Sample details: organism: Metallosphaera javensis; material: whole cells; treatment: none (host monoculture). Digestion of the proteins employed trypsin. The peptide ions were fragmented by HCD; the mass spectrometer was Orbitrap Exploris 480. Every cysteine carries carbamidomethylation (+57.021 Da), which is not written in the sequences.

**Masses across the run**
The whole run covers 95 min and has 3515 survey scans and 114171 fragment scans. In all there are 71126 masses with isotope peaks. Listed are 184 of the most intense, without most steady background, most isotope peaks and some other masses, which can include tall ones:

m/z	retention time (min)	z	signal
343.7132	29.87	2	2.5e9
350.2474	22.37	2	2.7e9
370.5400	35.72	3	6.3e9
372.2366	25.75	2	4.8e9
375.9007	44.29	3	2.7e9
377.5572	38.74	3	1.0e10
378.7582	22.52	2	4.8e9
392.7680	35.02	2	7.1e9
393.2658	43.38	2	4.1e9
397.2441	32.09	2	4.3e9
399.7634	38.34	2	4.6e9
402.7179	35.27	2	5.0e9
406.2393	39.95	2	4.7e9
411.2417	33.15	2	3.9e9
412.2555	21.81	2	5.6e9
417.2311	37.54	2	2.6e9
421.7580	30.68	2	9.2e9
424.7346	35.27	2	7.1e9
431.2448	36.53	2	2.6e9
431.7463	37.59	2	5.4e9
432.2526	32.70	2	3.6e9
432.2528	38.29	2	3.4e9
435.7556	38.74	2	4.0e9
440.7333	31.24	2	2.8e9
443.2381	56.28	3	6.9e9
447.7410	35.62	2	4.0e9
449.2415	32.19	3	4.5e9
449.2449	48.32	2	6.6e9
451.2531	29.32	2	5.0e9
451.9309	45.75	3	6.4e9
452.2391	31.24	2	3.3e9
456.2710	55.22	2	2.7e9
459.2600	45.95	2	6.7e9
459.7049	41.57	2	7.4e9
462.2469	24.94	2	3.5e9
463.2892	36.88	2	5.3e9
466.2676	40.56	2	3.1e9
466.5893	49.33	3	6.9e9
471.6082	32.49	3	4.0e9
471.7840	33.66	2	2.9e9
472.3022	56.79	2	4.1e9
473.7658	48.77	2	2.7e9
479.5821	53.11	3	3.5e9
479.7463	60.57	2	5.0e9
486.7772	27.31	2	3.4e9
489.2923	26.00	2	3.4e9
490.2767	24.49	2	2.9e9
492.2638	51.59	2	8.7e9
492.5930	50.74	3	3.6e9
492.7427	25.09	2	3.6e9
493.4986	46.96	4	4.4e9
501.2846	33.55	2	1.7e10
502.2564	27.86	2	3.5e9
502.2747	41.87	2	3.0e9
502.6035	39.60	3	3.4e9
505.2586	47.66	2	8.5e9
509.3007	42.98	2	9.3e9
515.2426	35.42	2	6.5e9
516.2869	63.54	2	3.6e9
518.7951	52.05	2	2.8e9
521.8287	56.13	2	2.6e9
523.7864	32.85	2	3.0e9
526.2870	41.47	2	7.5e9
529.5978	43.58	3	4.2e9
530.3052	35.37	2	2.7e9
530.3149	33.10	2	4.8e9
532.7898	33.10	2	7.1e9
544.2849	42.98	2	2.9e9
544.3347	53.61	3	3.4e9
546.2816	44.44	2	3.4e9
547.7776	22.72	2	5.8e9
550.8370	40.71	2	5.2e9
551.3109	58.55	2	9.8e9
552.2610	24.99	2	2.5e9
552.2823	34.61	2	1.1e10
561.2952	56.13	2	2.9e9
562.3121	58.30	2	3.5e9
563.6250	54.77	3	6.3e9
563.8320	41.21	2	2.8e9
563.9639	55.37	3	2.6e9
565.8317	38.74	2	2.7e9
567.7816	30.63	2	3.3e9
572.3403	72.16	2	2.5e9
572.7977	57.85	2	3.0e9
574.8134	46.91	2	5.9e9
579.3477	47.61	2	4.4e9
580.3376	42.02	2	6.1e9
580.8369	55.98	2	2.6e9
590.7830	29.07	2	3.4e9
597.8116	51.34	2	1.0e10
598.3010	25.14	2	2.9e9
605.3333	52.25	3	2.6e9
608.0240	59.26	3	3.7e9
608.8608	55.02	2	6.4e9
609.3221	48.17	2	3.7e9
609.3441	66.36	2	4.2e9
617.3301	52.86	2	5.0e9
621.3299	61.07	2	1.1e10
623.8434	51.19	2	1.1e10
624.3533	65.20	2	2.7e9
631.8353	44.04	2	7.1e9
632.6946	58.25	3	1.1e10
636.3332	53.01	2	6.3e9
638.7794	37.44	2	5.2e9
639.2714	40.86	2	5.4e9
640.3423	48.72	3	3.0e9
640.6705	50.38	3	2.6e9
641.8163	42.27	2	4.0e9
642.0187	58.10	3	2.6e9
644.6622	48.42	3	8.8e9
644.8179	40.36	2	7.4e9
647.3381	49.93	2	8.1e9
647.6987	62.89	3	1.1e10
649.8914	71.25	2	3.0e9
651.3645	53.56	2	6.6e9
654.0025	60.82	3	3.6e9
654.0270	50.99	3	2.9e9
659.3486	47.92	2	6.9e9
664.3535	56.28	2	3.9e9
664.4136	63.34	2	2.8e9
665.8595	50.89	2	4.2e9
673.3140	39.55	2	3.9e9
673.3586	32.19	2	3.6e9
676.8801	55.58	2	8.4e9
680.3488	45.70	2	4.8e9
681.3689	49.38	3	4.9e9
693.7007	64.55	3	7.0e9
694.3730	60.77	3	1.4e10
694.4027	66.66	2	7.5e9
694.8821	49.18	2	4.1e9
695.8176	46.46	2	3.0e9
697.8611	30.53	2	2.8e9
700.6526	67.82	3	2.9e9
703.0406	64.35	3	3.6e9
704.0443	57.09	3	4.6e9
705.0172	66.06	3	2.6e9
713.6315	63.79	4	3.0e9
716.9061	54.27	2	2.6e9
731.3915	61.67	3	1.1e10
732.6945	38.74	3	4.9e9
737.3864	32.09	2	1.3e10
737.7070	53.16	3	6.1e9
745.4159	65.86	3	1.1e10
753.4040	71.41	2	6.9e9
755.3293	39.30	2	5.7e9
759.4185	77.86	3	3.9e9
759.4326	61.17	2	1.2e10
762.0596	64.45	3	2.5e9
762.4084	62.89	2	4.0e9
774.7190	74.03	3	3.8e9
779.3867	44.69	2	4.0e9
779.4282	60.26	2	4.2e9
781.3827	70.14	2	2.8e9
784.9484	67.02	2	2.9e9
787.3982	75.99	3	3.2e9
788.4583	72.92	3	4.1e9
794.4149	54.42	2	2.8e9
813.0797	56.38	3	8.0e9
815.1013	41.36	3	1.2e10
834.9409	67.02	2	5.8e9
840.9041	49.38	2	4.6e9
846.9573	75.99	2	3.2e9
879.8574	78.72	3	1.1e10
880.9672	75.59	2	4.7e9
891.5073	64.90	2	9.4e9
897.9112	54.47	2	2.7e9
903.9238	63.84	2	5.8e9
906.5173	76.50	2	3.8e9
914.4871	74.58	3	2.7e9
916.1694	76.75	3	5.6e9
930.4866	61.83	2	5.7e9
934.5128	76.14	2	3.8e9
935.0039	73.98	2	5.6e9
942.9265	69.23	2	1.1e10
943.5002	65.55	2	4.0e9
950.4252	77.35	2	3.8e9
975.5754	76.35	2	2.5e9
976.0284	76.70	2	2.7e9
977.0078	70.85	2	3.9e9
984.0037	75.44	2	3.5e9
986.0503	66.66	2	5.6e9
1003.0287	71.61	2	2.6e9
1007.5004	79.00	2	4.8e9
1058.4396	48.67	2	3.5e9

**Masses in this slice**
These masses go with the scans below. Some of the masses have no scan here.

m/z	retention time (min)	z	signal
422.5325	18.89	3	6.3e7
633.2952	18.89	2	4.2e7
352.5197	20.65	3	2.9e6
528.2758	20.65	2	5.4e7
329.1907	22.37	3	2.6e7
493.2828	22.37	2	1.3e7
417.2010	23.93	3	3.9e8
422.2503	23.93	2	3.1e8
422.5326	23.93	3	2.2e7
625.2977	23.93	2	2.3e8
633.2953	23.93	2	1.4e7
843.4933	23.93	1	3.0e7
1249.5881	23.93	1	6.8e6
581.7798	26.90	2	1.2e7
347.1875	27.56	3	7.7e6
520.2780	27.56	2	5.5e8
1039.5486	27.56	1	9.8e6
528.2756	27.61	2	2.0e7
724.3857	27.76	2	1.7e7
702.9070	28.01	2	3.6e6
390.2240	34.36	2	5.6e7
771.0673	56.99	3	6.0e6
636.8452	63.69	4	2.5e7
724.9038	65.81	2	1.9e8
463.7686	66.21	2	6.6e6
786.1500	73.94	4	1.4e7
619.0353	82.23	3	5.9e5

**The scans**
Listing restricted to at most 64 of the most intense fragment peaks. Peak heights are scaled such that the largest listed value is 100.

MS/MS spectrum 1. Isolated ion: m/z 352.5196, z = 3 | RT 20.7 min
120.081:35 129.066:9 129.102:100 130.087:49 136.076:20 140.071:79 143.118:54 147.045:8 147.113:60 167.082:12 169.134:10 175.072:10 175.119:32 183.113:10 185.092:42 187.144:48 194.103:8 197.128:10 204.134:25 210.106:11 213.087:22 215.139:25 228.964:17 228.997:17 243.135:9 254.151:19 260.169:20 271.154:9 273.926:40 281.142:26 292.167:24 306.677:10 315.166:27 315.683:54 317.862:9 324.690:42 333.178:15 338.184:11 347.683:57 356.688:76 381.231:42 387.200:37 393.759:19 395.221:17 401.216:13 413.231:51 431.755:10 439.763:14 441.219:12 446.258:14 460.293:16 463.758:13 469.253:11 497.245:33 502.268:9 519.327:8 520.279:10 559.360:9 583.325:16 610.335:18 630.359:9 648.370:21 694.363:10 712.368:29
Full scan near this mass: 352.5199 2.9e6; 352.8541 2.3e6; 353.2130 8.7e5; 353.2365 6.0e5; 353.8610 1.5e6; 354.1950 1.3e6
Possible sequences: {"ETIEK[Methyl]FM[Oxidation]K": "highly likely"}
Explained peaks: 129.102 is y1-18, 356.688 is y5(2+), 147.113 is y1, 347.683 is y5-18(2+), 413.231 is y6(2+), 130.087 is y1-17, 324.690 is y5-64(2+), 381.231 is y6-64(2+), 120.081 is Imm-F, 712.368 is y5, 292.167 is y4(2+), 213.087 is b2-18, 648.370 is y5-64, 260.169 is y4-64(2+), 583.325 is y4, 463.758 is y7(2+), 441.219 is y3, 431.755 is y7-64(2+), 694.363 is y5-18, 519.327 is y4-64

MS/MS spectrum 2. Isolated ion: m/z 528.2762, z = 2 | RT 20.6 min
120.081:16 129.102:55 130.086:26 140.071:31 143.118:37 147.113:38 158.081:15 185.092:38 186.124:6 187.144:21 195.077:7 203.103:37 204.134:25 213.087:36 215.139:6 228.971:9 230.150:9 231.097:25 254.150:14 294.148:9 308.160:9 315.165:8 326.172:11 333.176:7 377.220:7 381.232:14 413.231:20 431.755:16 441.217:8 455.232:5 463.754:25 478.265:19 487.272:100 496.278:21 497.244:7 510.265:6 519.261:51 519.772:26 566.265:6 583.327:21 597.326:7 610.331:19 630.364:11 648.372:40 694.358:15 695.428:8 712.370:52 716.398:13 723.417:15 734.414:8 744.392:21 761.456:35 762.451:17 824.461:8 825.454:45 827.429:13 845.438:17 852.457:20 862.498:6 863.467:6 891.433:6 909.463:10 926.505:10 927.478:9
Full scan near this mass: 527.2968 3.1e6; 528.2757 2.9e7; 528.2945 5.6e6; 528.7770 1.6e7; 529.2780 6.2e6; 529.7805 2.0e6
Same neutral mass as scan 1, in a different charge state and at about the same time. The peaks in common include scan 1's y1, y3, y4, y5, y6(2+) and y7(2+).
Possible sequences: {"ETIEK[Methyl]FM[Oxidation]K": "highly likely"}
Explained peaks: 129.102 is y1-18, 712.370 is y5, 825.454 is y6, 648.372 is y5-64, 147.113 is y1, 203.103 is a2, 213.087 is b2-18, 761.456 is y6-64, 130.086 is y1-17, 231.097 is b2, 463.754 is y7(2+), 744.392 is b6-18, 496.278 is precursor-64(2+), 583.327 is y4, 187.144 is internal TI-28, 413.231 is y6(2+), 845.438 is b7-64, 431.755 is y7-64(2+), 120.081 is Imm-F, 694.358 is y5-18, 381.232 is y6-64(2+), 326.172 is b3-18, 926.505 is y7, 230.150 is y2-64, 294.148 is y2, 441.217 is y3, 377.220 is y3-64, 597.326 is b5-18, 862.498 is y7-64, 891.433 is b7-18, 566.265 is internal EK[Methyl]FM[Oxidation], 215.139 is internal TI

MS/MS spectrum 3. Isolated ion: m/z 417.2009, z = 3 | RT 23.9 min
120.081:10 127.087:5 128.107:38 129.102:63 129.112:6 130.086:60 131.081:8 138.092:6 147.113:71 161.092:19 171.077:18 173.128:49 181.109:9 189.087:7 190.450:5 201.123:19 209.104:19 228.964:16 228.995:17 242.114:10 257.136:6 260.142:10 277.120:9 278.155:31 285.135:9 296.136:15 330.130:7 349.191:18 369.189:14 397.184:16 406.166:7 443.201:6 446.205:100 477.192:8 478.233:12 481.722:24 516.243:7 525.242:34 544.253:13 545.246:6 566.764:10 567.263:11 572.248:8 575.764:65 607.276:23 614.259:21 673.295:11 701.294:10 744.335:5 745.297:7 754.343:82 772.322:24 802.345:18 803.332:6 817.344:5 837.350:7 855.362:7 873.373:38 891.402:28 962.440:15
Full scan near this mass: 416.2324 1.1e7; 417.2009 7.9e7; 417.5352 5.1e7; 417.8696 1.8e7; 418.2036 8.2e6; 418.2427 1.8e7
Possible sequences: {"VTSAHFEEAMK": "almost certain"}
Explained peaks: 446.205 is y7(2+), 754.343 is y6, 147.113 is y1, 575.764 is y10(2+), 129.102 is y1-18, 130.086 is y1-17, 173.128 is a2, 525.242 is y9(2+), 278.155 is y2, 891.402 is y7, 481.722 is y8(2+), 607.276 is y5, 161.092 is internal TS-28, 201.123 is b2, 209.104 is internal AH, 171.077 is internal TS-18, 349.191 is y3, 397.184 is internal TSAH, 962.440 is y8, 296.136 is internal SAH, 478.233 is y4, 567.263 is y10-18(2+) 13C, 120.081 is Imm-F, 260.142 is y2-18, 566.764 is y10-18(2+), 277.120 is internal FE, 181.109 is internal AH-28, 285.135 is internal HF, 189.087 is internal TS, 330.130 is internal EEA, 443.201 is internal SAHF

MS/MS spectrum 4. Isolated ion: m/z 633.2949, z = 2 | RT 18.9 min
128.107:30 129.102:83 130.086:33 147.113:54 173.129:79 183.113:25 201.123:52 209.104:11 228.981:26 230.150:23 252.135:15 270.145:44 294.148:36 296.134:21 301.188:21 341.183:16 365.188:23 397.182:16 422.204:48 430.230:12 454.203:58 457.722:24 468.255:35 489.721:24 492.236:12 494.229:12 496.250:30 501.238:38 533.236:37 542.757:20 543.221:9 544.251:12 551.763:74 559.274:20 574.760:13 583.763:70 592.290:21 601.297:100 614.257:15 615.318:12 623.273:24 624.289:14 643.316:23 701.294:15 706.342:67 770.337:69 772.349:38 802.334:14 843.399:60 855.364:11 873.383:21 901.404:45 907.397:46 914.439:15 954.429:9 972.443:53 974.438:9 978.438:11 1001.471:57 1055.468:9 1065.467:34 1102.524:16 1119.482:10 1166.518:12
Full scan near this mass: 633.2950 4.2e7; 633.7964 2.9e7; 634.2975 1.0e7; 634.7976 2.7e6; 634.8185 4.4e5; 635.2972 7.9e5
Relative to scan 3, the neutral mass is about 15.99 Da heavier. The peaks in common include scan 3's b2 and y1. Moved by the same mass: that scan's y2 to 294.148, y3 to 365.188, y4 to 494.229, y5 to 623.273, y6 to 770.337.
Possible sequences: {"VTSAHFEEAM[Oxidation]K": "almost certain"}
Explained peaks: 601.297 is precursor-64(2+), 129.102 is y1-18, 173.129 is a2, 551.763 is y10-64(2+), 583.763 is y10(2+), 770.337 is y6, 706.342 is y6-64, 843.399 is y7-64, 454.203 is y7(2+), 1001.471 is y9-64, 147.113 is y1, 972.443 is b9, 201.123 is b2, 422.204 is y7-64(2+), 907.397 is y7, 901.404 is b8, 270.145 is b3-18, 501.238 is y9-64(2+), 533.236 is y9(2+), 294.148 is y2, 468.255 is a5, 1065.467 is y9, 130.086 is y1-17, 496.250 is b5, 183.113 is b2-18, 457.722 is y8-64(2+), 489.721 is y8(2+), 623.273 is y5, 643.316 is b6, 365.188 is y3, 230.150 is y2-64, 301.188 is y3-64, 296.134 is internal SAH, 559.274 is y5-64, 341.183 is b4-18, 397.182 is internal TSAH, 1102.524 is y10-64, 914.439 is y8-64, 624.289 is precursor-18(2+), 574.760 is y10-18(2+), 494.229 is y4, 430.230 is y4-64, 1166.518 is y10, 978.438 is y8, 209.104 is internal AH, 1119.482 is b10, 954.429 is b9-18, 543.221 is internal HFEE

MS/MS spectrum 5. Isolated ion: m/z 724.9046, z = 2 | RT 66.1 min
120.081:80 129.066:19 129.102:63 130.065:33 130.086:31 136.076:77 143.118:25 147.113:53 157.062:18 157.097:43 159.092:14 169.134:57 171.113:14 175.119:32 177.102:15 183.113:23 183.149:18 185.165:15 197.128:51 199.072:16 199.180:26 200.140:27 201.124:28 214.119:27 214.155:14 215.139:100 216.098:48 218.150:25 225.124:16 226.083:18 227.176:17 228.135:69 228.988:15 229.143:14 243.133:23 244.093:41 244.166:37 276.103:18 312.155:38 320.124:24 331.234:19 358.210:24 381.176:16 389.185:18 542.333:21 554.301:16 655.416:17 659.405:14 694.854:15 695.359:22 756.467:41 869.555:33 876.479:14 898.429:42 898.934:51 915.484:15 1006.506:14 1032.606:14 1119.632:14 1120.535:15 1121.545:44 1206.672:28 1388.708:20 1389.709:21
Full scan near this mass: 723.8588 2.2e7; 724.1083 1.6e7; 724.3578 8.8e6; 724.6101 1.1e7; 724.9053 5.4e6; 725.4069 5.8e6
Possible sequences: {"EISSYITLALNPK": "almost certain"}
Explained peaks: 215.139 is a2, 136.076 is Imm-Y, 129.102 is y1-18, 147.113 is y1, 756.467 is y7, 312.155 is b3-18, 244.166 is y2, 869.555 is y8, 130.086 is y1-17, 1206.672 is y11, 358.210 is y3, 243.133 is b2, 542.333 is y5, 655.416 is y6, 225.124 is b2-18, 1032.606 is y9, 1119.632 is y10

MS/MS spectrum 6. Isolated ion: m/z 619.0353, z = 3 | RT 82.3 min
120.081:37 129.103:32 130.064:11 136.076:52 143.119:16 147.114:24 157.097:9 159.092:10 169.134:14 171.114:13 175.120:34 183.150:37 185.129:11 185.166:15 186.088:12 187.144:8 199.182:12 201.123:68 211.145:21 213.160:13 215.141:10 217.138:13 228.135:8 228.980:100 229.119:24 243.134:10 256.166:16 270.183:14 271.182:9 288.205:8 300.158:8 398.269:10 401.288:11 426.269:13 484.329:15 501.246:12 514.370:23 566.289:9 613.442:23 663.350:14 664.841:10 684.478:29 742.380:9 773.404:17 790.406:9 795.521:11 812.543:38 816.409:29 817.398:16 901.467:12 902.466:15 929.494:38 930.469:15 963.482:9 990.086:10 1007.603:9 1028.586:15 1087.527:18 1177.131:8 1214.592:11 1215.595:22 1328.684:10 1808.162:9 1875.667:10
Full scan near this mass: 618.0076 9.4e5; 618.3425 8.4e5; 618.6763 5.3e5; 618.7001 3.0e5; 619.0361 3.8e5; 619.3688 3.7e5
Possible sequences: unidentified

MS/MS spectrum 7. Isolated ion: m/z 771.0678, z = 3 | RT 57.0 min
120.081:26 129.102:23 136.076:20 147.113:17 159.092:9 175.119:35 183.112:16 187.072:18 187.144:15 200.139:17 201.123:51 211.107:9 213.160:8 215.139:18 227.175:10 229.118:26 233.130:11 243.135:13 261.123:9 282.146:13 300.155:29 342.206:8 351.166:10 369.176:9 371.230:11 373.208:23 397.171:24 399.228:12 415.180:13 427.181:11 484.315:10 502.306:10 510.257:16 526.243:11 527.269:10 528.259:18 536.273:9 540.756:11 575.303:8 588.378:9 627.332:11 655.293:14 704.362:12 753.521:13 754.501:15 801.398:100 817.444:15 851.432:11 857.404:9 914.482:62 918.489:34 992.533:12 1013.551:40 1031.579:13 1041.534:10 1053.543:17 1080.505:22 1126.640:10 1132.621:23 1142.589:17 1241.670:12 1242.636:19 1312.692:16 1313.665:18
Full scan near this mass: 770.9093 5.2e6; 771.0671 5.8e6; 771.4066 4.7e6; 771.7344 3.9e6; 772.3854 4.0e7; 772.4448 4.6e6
Possible sequences: {"KM[Oxidation]LIDSFNDVTITNDGATIVK": "almost certain"}
Explained peaks: 918.489 is y9, 120.081 is Imm-F, 1132.621 is y11, 129.102 is y1-18, 1080.505 is b9, 147.113 is y1, 817.444 is y8, 1031.579 is y10, 704.362 is b6, 540.756 is b9(2+), 851.432 is b7, 502.306 is b4

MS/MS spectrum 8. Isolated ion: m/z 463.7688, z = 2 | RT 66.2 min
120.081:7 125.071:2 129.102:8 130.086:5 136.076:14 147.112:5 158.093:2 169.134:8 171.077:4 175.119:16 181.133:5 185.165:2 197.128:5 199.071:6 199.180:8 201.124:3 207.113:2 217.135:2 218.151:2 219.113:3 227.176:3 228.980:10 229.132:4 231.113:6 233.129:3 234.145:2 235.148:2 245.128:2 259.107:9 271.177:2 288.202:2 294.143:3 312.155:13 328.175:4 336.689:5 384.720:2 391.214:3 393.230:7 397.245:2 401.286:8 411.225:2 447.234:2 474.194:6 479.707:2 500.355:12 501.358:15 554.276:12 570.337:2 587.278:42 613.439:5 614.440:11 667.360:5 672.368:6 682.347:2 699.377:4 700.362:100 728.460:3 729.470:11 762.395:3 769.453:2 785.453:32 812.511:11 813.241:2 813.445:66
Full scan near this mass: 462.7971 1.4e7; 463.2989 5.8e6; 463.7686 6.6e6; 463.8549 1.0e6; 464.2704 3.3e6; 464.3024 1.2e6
Possible sequences: unknown

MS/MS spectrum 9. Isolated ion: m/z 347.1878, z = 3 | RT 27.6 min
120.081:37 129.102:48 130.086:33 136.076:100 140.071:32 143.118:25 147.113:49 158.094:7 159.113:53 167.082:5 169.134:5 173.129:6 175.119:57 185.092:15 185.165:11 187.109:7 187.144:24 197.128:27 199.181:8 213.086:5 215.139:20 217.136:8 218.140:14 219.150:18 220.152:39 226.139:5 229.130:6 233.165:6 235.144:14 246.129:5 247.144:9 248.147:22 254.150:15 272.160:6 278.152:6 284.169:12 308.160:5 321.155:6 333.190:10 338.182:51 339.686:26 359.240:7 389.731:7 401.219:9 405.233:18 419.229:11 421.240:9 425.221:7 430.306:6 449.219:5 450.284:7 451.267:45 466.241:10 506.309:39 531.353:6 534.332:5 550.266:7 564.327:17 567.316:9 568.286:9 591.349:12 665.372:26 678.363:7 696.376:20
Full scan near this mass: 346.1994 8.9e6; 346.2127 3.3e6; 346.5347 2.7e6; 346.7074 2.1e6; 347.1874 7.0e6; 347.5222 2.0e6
Compared with scan 1, the neutral mass is about 16.00 Da lighter. The peaks in common include scan 1's y1. Moved by the same mass, divided by the ion's charge: scan 1's y3 to 425.221, y4(2+) to 284.169, y5 to 696.376, y6(2+) to 405.233.
Possible sequences: {"ETIEK[Methyl]FMK": "highly likely"}
Explained peaks: 147.113 is y1, 129.102 is y1-18, 120.081 is Imm-F, 130.086 is y1-17, 339.686 is y5-18(2+), 696.376 is y5, 405.233 is y6(2+), 284.169 is y4(2+), 425.221 is y3, 678.363 is y5-18, 278.152 is y2, 213.086 is b2-18

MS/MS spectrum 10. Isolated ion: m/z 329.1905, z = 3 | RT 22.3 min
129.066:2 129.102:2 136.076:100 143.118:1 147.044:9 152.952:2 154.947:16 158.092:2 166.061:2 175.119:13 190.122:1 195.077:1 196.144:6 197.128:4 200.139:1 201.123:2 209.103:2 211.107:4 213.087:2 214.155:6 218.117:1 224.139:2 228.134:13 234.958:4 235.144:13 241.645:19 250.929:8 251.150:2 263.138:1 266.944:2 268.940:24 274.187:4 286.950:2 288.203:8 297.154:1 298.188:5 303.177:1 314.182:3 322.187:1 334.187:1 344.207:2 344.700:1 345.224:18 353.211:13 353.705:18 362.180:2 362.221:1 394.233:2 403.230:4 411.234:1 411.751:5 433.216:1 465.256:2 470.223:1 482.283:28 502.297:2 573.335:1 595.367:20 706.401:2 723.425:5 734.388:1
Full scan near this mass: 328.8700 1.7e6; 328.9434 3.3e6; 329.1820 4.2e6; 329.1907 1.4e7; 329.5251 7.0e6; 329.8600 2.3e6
Possible sequences: {"YVQIHAVR": "almost certain"}
Explained peaks: 136.076 is Imm-Y, 482.283 is y4, 595.367 is y5, 241.645 is y4(2+), 353.705 is y6-17(2+), 345.224 is y3, 175.119 is y1, 235.144 is a2, 228.134 is internal VQ, 411.751 is y7(2+), 298.188 is y5(2+), 723.425 is y6, 274.187 is y2, 209.103 is internal HA, 251.150 is internal IH, 465.256 is y4-17, 158.092 is y1-17, 706.401 is y6-17, 322.187 is internal IHA, 200.139 is internal VQ-28, 263.138 is b2

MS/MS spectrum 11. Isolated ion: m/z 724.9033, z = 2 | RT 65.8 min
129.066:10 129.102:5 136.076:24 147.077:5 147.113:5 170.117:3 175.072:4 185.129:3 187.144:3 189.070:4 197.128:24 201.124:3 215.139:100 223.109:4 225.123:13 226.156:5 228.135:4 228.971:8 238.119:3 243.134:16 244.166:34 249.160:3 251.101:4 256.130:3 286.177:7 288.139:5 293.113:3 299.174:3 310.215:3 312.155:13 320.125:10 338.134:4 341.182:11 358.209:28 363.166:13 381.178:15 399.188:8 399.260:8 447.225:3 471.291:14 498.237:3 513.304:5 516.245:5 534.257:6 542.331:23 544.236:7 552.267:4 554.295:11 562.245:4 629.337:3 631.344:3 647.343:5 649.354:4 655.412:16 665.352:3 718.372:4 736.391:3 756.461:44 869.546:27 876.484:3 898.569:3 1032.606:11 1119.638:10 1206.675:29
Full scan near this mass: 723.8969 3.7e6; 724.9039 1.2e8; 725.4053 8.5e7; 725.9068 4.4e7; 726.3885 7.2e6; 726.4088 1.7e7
The same precursor as scan 5 and at about the same time. Recurring here: scan 5's y3, y5, y6, y7, y8, y9, y10 and y11.
Possible sequences: {"EISSYITLALNPK": "almost certain"}
Explained peaks: 215.139 is a2, 756.461 is y7, 244.166 is y2, 1206.675 is y11, 358.209 is y3, 869.546 is y8, 136.076 is Imm-Y, 542.331 is y5, 243.134 is b2, 655.412 is y6, 471.291 is y4, 312.155 is b3-18, 225.123 is b2-18, 1032.606 is y9, 341.182 is y3-17, 1119.638 is y10, 320.125 is internal SSY-18, 399.188 is b4-18, 399.260 is internal ITLA, 286.177 is internal TLA, 147.113 is y1, 147.077 is internal SS-28, 226.156 is y2-18, 129.102 is y1-18, 175.072 is internal SS, 228.135 is internal LN, 223.109 is internal SY-28, 251.101 is internal SY, 338.134 is internal SSY, 299.174 is internal ALN, 185.129 is internal LA, 201.124 is internal IS

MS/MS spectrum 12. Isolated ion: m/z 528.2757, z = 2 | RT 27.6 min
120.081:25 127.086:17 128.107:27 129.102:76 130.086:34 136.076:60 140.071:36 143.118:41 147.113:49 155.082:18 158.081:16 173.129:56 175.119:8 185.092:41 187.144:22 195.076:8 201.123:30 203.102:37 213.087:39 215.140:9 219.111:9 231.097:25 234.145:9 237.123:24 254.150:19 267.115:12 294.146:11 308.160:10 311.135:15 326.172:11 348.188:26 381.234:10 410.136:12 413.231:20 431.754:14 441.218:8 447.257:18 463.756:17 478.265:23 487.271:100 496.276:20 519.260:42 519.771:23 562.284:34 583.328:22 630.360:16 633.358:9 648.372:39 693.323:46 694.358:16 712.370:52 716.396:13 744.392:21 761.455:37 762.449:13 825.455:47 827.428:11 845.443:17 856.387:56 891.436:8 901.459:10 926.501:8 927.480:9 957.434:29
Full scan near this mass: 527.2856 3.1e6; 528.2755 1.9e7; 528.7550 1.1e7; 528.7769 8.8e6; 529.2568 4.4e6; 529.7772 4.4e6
The same neutral mass as scan 1, at another charge, but 7 min later. Recurring here: scan 1's y1, y3, y4, y5, y6(2+) and y7(2+).
Possible sequences: {"ETIEK[Methyl]FM[Oxidation]K": "highly likely"}
Explained peaks: 129.102 is y1-18, 712.370 is y5, 147.113 is y1, 825.455 is y6, 213.087 is b2-18, 648.372 is y5-64, 203.102 is a2, 761.455 is y6-64, 130.086 is y1-17, 120.081 is Imm-F, 231.097 is b2, 583.328 is y4, 744.392 is b6-18, 413.231 is y6(2+), 496.276 is precursor-64(2+), 845.443 is b7-64, 463.756 is y7(2+), 694.358 is y5-18, 431.754 is y7-64(2+), 326.172 is b3-18, 294.146 is y2, 381.234 is y6-64(2+), 926.501 is y7, 441.218 is y3, 891.436 is b7-18

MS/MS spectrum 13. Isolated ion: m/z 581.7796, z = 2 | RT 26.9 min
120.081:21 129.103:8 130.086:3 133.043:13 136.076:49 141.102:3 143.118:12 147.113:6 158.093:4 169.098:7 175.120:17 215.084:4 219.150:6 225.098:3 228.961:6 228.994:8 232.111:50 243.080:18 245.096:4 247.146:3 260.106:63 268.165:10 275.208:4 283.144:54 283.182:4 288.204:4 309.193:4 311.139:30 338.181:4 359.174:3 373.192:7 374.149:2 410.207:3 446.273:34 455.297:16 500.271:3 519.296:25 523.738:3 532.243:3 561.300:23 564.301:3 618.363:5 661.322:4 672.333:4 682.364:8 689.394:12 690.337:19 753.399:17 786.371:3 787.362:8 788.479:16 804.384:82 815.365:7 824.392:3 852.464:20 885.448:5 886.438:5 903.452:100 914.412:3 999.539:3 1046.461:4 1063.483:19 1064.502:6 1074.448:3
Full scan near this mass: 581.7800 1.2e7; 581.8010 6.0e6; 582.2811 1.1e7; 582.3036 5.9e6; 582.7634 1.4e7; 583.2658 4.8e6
Possible sequences: {"VCVNEDGTLR": "almost certain"}
Explained peaks: 903.452 is y8, 804.384 is y7, 260.106 is b2, 232.111 is a2, 446.273 is y4, 561.300 is y5, 1063.483 is y9, 690.337 is y6, 175.120 is y1, 133.043 is Imm-C(cam), 787.362 is y7-17, 885.448 is y8-18, 288.204 is y2, 672.333 is y6-18, 1046.461 is y9-17, 158.093 is y1-17, 359.174 is b3, 786.371 is y7-18, 532.243 is y9(2+), 523.738 is y9-17(2+), 374.149 is internal CVN
Likely interfering peptide: YFVAYPM[Oxidation]KK (2+), giving 147.113 is y1, 275.208 is y2, 311.139 is b2, 410.207 is b3, 519.296 is y4, 753.399 is y6, 852.464 is y7, 999.539 is y8

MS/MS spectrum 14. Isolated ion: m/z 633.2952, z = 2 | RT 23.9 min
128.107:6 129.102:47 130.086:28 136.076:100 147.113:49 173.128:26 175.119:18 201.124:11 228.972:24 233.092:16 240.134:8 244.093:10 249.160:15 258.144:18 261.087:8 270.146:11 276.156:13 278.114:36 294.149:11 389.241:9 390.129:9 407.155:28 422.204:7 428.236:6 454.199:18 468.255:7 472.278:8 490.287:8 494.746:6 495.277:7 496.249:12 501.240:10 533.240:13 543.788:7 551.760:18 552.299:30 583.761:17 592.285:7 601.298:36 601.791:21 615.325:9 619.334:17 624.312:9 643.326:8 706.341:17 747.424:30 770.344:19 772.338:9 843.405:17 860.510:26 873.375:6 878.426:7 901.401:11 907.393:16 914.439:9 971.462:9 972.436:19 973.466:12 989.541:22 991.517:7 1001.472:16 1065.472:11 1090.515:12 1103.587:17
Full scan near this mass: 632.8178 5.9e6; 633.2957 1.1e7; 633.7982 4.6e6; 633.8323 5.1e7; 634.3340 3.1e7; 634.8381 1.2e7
The same precursor as scan 4, but 5 min later. The peaks in common include that scan's y1, y2, y6, y7, y7(2+), y9, y9(2+) and y10(2+).
Possible sequences: {"VTSAHFEEAM[Oxidation]K": "almost certain"}
Explained peaks: 147.113 is y1, 129.102 is y1-18, 601.298 is precursor-64(2+), 130.086 is y1-17, 173.128 is a2, 972.436 is b9, 770.344 is y6, 551.760 is y10-64(2+), 454.199 is y7(2+), 583.761 is y10(2+), 843.405 is y7-64, 706.341 is y6-64, 907.393 is y7, 1001.472 is y9-64, 533.240 is y9(2+), 496.249 is b5, 1065.472 is y9, 270.146 is b3-18, 294.149 is y2, 901.401 is b8, 201.124 is b2, 501.240 is y9-64(2+), 914.439 is y8-64, 615.325 is a6, 643.326 is b6, 468.255 is a5, 422.204 is y7-64(2+)

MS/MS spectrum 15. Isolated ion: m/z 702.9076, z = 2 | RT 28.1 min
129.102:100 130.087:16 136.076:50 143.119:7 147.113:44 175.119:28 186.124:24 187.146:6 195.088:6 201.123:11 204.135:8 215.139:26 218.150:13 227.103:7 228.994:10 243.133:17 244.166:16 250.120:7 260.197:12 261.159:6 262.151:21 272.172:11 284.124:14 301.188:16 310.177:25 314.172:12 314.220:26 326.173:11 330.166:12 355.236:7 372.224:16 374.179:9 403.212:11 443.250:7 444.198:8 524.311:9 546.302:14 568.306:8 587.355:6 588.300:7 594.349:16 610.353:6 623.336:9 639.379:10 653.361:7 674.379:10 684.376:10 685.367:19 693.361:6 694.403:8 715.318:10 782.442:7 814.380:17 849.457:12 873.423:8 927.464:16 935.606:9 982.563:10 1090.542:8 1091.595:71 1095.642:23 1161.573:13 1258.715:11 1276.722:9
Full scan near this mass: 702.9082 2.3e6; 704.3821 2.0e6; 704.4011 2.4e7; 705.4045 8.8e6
Possible sequences: {"KGKPEVLETLYK": "almost certain"}
Explained peaks: 129.102 is y1-18, 1091.595 is y9, 136.076 is Imm-Y, 147.113 is y1, 314.220 is b3, 310.177 is y2, 186.124 is b2, 1095.642 is b10, 130.087 is y1-17, 546.302 is y9(2+), 326.173 is internal PEV, 1258.715 is b11, 982.563 is b9, 639.379 is b6, 524.311 is y4, 1276.722 is y11, 694.403 is precursor-17(2+), 653.361 is y5, 443.250 is internal VLET, 610.353 is y10(2+)

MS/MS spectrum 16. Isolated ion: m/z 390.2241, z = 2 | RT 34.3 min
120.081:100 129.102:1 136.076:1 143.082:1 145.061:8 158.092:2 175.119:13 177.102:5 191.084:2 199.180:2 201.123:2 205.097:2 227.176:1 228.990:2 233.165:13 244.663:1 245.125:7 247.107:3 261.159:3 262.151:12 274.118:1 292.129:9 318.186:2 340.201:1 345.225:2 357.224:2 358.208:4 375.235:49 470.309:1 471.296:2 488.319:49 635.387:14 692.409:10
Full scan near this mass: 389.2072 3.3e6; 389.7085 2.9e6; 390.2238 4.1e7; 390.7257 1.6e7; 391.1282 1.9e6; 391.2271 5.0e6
Possible sequences: {"SGFILSR": "almost certain"}
Explained peaks: 120.081 is Imm-F, 488.319 is y4, 375.235 is y3, 635.387 is y5, 175.119 is y1, 233.165 is internal FI-28, 262.151 is y2, 692.409 is y6, 292.129 is b3, 145.061 is b2, 245.125 is y2-17, 177.102 is internal GF-28, 358.208 is y3-17, 261.159 is internal FI, 158.092 is y1-17, 357.224 is y3-18, 199.180 is internal IL-28, 205.097 is internal GF, 201.123 is internal LS, 471.296 is y4-17, 227.176 is internal IL, 244.663 is y4(2+), 274.118 is b3-18, 470.309 is y4-18

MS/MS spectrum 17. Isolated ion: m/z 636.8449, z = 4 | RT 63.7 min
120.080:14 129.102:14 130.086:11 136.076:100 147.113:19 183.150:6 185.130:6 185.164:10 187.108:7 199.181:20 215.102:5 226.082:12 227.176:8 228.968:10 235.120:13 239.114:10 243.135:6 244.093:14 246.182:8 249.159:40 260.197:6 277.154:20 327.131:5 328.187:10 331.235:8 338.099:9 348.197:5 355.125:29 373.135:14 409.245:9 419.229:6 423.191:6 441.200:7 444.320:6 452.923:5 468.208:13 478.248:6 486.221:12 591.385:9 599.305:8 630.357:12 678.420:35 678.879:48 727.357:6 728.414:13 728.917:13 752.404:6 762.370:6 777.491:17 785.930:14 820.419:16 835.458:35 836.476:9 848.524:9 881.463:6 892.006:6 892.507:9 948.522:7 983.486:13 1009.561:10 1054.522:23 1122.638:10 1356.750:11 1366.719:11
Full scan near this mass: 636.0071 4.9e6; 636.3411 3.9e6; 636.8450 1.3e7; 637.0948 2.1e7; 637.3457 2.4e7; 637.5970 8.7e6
Possible sequences: {"ENELIYIVDVPHLKE[Methyl]ETVYVK": "about even", "ENELIYIVDVPHLKEE[Methyl]TVYVK": "about even"}
Too few site-determining ions to place the modification firmly.
Explained peaks (top candidate): 136.076 is Imm-Y, 678.879 is y11(2+), 249.159 is internal IY-28, 835.458 is y14(2+), 355.125 is b3-18, 199.181 is internal LI-28, 277.154 is internal IY, 147.113 is y1, 785.930 is y13(2+), 373.135 is b3, 129.102 is y1-18, 244.093 is b2, 728.917 is y12(2+) 13C, 468.208 is b4-18, 728.414 is y12(2+), 235.120 is internal PH, 630.357 is y10(2+), 226.082 is b2-18, 486.221 is b4, 1356.750 is y11, 130.086 is y1-17, 1122.638 is y9, 328.187 is internal IVD, 1009.561 is y8, 409.245 is y3, 892.507 is y15(2+) 13C, 227.176 is internal LI, 246.182 is y2, 599.305 is b5, 187.108 is internal VD-28, 762.370 is b6, 892.006 is y15(2+), 243.135 is internal EL, 881.463 is y7, 215.102 is internal VD, 452.923 is y11(3+)

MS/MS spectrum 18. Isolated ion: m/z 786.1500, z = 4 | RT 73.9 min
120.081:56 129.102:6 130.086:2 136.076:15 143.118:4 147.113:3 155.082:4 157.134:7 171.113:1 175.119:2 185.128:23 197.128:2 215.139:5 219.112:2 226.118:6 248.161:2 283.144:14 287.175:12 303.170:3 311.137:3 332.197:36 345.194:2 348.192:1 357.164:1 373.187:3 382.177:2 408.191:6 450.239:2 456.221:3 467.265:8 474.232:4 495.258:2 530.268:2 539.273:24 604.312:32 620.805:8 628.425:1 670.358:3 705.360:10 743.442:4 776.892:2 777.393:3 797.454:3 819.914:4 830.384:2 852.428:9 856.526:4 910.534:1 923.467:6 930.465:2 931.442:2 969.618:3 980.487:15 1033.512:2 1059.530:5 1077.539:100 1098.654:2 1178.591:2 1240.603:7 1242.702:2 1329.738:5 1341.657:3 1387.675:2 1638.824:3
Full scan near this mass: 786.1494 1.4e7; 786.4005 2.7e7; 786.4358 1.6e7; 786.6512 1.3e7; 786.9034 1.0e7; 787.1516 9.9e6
Possible sequences: {"DKVNIGLGIQGGMGYPSIYTFYEK[Methyl]YWK": "less likely", "DKVNIGLGIQGGMGYPSIYTFYE[Methyl]KYWK": "less likely"}
Too few site-determining ions to place the modification firmly.
Explained peaks (top candidate): 1077.539 is y7, 120.081 is Imm-F, 539.273 is y7(2+), 136.076 is Imm-Y, 283.144 is internal FY-28, 129.102 is y1-18, 226.118 is b2-18, 1059.530 is y7-18, 143.118 is internal IG-28, 819.914 is y12(2+), 147.113 is y1, 797.454 is b8, 1638.824 is y12, 311.137 is internal FY, 1341.657 is y9, 530.268 is y7-18(2+), 1178.591 is y8, 930.465 is y6, 130.086 is y1-17, 171.113 is internal IG, 910.534 is b9

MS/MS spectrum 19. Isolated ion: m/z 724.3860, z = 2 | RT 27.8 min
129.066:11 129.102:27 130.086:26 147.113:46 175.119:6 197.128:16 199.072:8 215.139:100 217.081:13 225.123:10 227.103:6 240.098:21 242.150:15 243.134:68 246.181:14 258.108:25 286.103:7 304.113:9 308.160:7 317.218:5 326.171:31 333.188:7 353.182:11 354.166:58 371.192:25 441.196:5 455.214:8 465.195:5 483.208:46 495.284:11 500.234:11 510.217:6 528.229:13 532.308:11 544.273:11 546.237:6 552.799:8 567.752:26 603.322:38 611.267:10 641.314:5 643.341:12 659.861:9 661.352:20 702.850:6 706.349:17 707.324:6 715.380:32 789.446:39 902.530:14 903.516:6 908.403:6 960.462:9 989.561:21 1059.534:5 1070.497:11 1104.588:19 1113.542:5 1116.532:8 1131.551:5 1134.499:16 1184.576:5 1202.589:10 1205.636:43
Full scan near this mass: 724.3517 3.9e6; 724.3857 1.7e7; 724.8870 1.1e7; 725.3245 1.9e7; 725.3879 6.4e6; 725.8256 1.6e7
Possible sequences: {"EITDSIKETNAVK": "almost certain"}
Explained peaks: 215.139 is a2, 243.134 is b2, 147.113 is y1, 1205.636 is y11, 789.446 is y7, 603.322 is y11(2+), 715.380 is precursor-18(2+), 326.171 is b3-18, 129.102 is y1-18, 130.086 is y1-17, 989.561 is y9, 661.352 is y6, 1104.588 is y10, 246.181 is y2, 902.530 is y8, 528.229 is b5-18, 217.081 is internal TD, 643.341 is y6-18, 532.308 is y5, 495.284 is y9(2+), 225.123 is b2-18, 1202.589 is b11, 659.861 is y12(2+), 304.113 is internal TDS, 552.799 is y10(2+), 199.072 is internal TD-18, 286.103 is internal TDS-18, 546.237 is b5, 641.314 is b6-18, 1131.551 is b10, 1113.542 is b10-18, 1184.576 is b11-18, 317.218 is y3, 441.196 is b4-18

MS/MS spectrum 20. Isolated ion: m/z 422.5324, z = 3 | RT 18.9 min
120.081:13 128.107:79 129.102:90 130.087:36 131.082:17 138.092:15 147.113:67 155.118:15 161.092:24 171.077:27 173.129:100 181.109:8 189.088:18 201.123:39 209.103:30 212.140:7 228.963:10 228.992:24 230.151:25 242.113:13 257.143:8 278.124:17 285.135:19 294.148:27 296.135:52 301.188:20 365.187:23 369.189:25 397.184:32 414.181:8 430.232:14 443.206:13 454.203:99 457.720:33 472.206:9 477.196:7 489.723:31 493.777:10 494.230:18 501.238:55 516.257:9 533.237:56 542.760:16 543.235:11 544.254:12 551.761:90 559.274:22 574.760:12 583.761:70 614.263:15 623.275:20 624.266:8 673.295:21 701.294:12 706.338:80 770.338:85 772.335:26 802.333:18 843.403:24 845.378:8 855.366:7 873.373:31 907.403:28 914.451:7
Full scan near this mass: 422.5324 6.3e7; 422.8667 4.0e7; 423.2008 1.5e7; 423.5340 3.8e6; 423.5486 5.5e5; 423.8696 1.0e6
Same neutral mass as scan 4, in a different charge state and at about the same time. Shared peaks include scan 4's y4, y5, y6, y7, y7(2+), y8(2+), y9(2+) and y10(2+).
Possible sequences: {"VTSAHFEEAM[Oxidation]K": "almost certain"}
Explained peaks: 173.129 is a2, 454.203 is y7(2+), 129.102 is y1-18, 551.761 is y10-64(2+), 770.338 is y6, 706.338 is y6-64, 583.761 is y10(2+), 147.113 is y1, 533.237 is y9(2+), 501.238 is y9-64(2+), 296.135 is internal SAH, 201.123 is b2, 130.087 is y1-17, 457.720 is y8-64(2+), 397.184 is internal TSAH, 489.723 is y8(2+), 907.403 is y7, 294.148 is y2, 230.151 is y2-64, 843.403 is y7-64, 365.187 is y3, 559.274 is y5-64, 301.188 is y3-64, 623.275 is y5, 494.230 is y4, 278.124 is internal SAH-18, 430.232 is y4-64, 120.081 is Imm-F, 443.206 is internal SAHF, 574.760 is y10-18(2+), 477.196 is internal FEEA

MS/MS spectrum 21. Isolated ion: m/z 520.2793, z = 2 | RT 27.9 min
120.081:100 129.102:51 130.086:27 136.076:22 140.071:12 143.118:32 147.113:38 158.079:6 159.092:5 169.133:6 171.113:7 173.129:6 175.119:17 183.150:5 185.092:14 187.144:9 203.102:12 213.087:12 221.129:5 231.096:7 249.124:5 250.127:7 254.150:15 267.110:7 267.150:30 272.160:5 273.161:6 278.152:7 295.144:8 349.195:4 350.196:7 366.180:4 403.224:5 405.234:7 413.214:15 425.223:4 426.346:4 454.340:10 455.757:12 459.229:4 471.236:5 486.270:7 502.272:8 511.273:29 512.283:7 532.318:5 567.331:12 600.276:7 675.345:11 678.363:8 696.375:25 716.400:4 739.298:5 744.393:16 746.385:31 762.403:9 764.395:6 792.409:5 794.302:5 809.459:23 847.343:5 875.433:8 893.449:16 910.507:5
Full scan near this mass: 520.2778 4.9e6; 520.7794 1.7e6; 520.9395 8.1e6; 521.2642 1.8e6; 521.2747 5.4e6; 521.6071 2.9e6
Same neutral mass as scan 9, in a different charge state and at about the same time. Shared peaks include that scan's y1, y2, y3, y5 and y6(2+).
Possible sequences: {"ETIEK[Methyl]FMK": "highly likely"}
Explained peaks: 120.081 is Imm-F, 129.102 is y1-18, 147.113 is y1, 511.273 is precursor-18(2+), 130.086 is y1-17, 696.375 is y5, 809.459 is y6, 744.393 is b6-18, 893.449 is b7, 254.150 is internal EK[Methyl]-18, 213.087 is b2-18, 203.102 is a2, 455.757 is y7(2+), 567.331 is y4, 762.403 is b6, 678.363 is y5-18, 875.433 is b7-18, 405.234 is y6(2+), 231.096 is b2, 278.152 is y2, 272.160 is internal EK[Methyl], 910.507 is y7, 425.223 is y3

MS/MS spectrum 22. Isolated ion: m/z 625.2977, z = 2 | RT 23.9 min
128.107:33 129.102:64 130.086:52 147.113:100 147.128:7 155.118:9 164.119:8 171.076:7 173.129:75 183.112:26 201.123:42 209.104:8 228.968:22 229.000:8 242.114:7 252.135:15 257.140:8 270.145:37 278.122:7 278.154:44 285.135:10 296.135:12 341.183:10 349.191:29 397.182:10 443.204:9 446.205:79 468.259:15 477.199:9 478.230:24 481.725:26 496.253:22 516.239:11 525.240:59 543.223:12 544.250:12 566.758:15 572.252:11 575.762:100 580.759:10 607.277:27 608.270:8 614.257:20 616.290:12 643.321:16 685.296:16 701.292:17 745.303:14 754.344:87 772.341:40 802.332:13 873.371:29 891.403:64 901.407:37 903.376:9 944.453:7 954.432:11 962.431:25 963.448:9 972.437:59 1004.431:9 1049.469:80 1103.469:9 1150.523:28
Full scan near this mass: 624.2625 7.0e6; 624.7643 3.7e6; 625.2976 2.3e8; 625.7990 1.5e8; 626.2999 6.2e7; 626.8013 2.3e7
The same neutral mass as scan 3, in a different charge state and at about the same time. The peaks in common include that scan's y5, y6, y7, y7(2+), y8, y8(2+), y9(2+) and y10(2+).
Possible sequences: {"VTSAHFEEAMK": "almost certain"}
Explained peaks: 575.762 is y10(2+), 147.113 is y1, 754.344 is y6, 1049.469 is y9, 446.205 is y7(2+), 173.129 is a2, 891.403 is y7, 129.102 is y1-18, 972.437 is b9, 525.240 is y9(2+), 130.086 is y1-17, 278.154 is y2, 201.123 is b2, 901.407 is b8, 270.145 is b3-18, 349.191 is y3, 1150.523 is y10, 607.277 is y5, 183.112 is b2-18, 481.725 is y8(2+), 962.431 is y8, 478.230 is y4, 496.253 is b5, 643.321 is b6, 566.758 is y10-18(2+), 468.259 is a5, 616.290 is precursor-18(2+), 543.223 is internal HFEE, 296.135 is internal SAH, 954.432 is b9-18, 516.239 is y9-18(2+), 397.182 is internal TSAH, 285.135 is internal HF, 341.183 is b4-18, 477.199 is internal FEEA, 1103.469 is b10, 443.204 is internal SAHF, 257.140 is internal HF-28, 209.104 is internal AH, 278.122 is internal SAH-18, 944.453 is a9

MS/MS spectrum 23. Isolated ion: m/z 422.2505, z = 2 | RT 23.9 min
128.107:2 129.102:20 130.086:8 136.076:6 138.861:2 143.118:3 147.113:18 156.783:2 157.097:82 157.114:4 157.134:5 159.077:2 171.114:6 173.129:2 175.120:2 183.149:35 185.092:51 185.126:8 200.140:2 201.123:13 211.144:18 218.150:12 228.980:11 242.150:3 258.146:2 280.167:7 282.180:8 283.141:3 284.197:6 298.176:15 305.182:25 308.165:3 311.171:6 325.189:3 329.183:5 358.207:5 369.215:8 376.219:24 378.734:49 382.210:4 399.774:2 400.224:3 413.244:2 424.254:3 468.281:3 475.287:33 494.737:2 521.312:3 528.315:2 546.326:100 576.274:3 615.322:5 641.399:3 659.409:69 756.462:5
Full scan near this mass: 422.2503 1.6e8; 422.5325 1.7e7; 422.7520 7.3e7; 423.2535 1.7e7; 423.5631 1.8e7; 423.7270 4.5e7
Possible sequences: {"SPLAVASAK": "almost certain"}
Explained peaks: 546.326 is y6, 157.097 is a2, 659.409 is y7, 185.092 is b2, 378.734 is y8(2+), 183.149 is internal PL-28, 475.287 is y5, 305.182 is y3, 376.219 is y4, 129.102 is y1-18, 147.113 is y1, 211.144 is internal PL, 298.176 is b3, 201.123 is y2-17, 218.150 is y2, 130.086 is y1-17, 282.180 is internal PLA, 369.215 is b4, 280.167 is b3-18, 171.114 is internal AV, 284.197 is internal LAV, 756.462 is y8, 329.183 is internal AVAS, 358.207 is y4-18, 242.150 is internal AVA, 143.118 is internal AV-28, 641.399 is y7-18, 521.312 is b6-18, 468.281 is b5, 159.077 is internal AS, 200.140 is y2-18, 258.146 is internal VAS, 528.315 is y6-18, 413.244 is precursor-18(2+)

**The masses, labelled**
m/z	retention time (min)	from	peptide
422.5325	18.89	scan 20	VTSAHFEEAM[Oxidation]K
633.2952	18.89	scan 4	VTSAHFEEAM[Oxidation]K
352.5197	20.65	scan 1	ETIEK[Methyl]FM[Oxidation]K
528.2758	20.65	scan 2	ETIEK[Methyl]FM[Oxidation]K
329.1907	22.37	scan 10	YVQIHAVR
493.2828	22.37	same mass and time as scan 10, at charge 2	YVQIHAVR
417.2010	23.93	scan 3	VTSAHFEEAMK
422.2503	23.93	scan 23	SPLAVASAK
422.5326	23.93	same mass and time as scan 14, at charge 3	VTSAHFEEAM[Oxidation]K
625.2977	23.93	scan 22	VTSAHFEEAMK
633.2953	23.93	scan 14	VTSAHFEEAM[Oxidation]K
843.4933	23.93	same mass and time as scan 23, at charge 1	SPLAVASAK
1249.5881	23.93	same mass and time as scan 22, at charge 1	VTSAHFEEAMK
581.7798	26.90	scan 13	VCVNEDGTLR
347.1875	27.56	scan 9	ETIEK[Methyl]FMK
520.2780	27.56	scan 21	ETIEK[Methyl]FMK
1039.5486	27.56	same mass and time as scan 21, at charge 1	ETIEK[Methyl]FMK
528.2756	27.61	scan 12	ETIEK[Methyl]FM[Oxidation]K
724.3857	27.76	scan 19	EITDSIKETNAVK
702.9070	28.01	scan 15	KGKPEVLETLYK
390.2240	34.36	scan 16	SGFILSR
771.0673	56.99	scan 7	KM[Oxidation]LIDSFNDVTITNDGATIVK
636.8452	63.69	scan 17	ENELIYIVDVPHLKE[Methyl]ETVYVK (site uncertain)
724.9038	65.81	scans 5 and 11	EISSYITLALNPK
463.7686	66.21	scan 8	not assigned
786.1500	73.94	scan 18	DKVNIGLGIQGGMGYPSIYTFYEK[Methyl]YWK (only a guess)
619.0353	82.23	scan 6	not assigned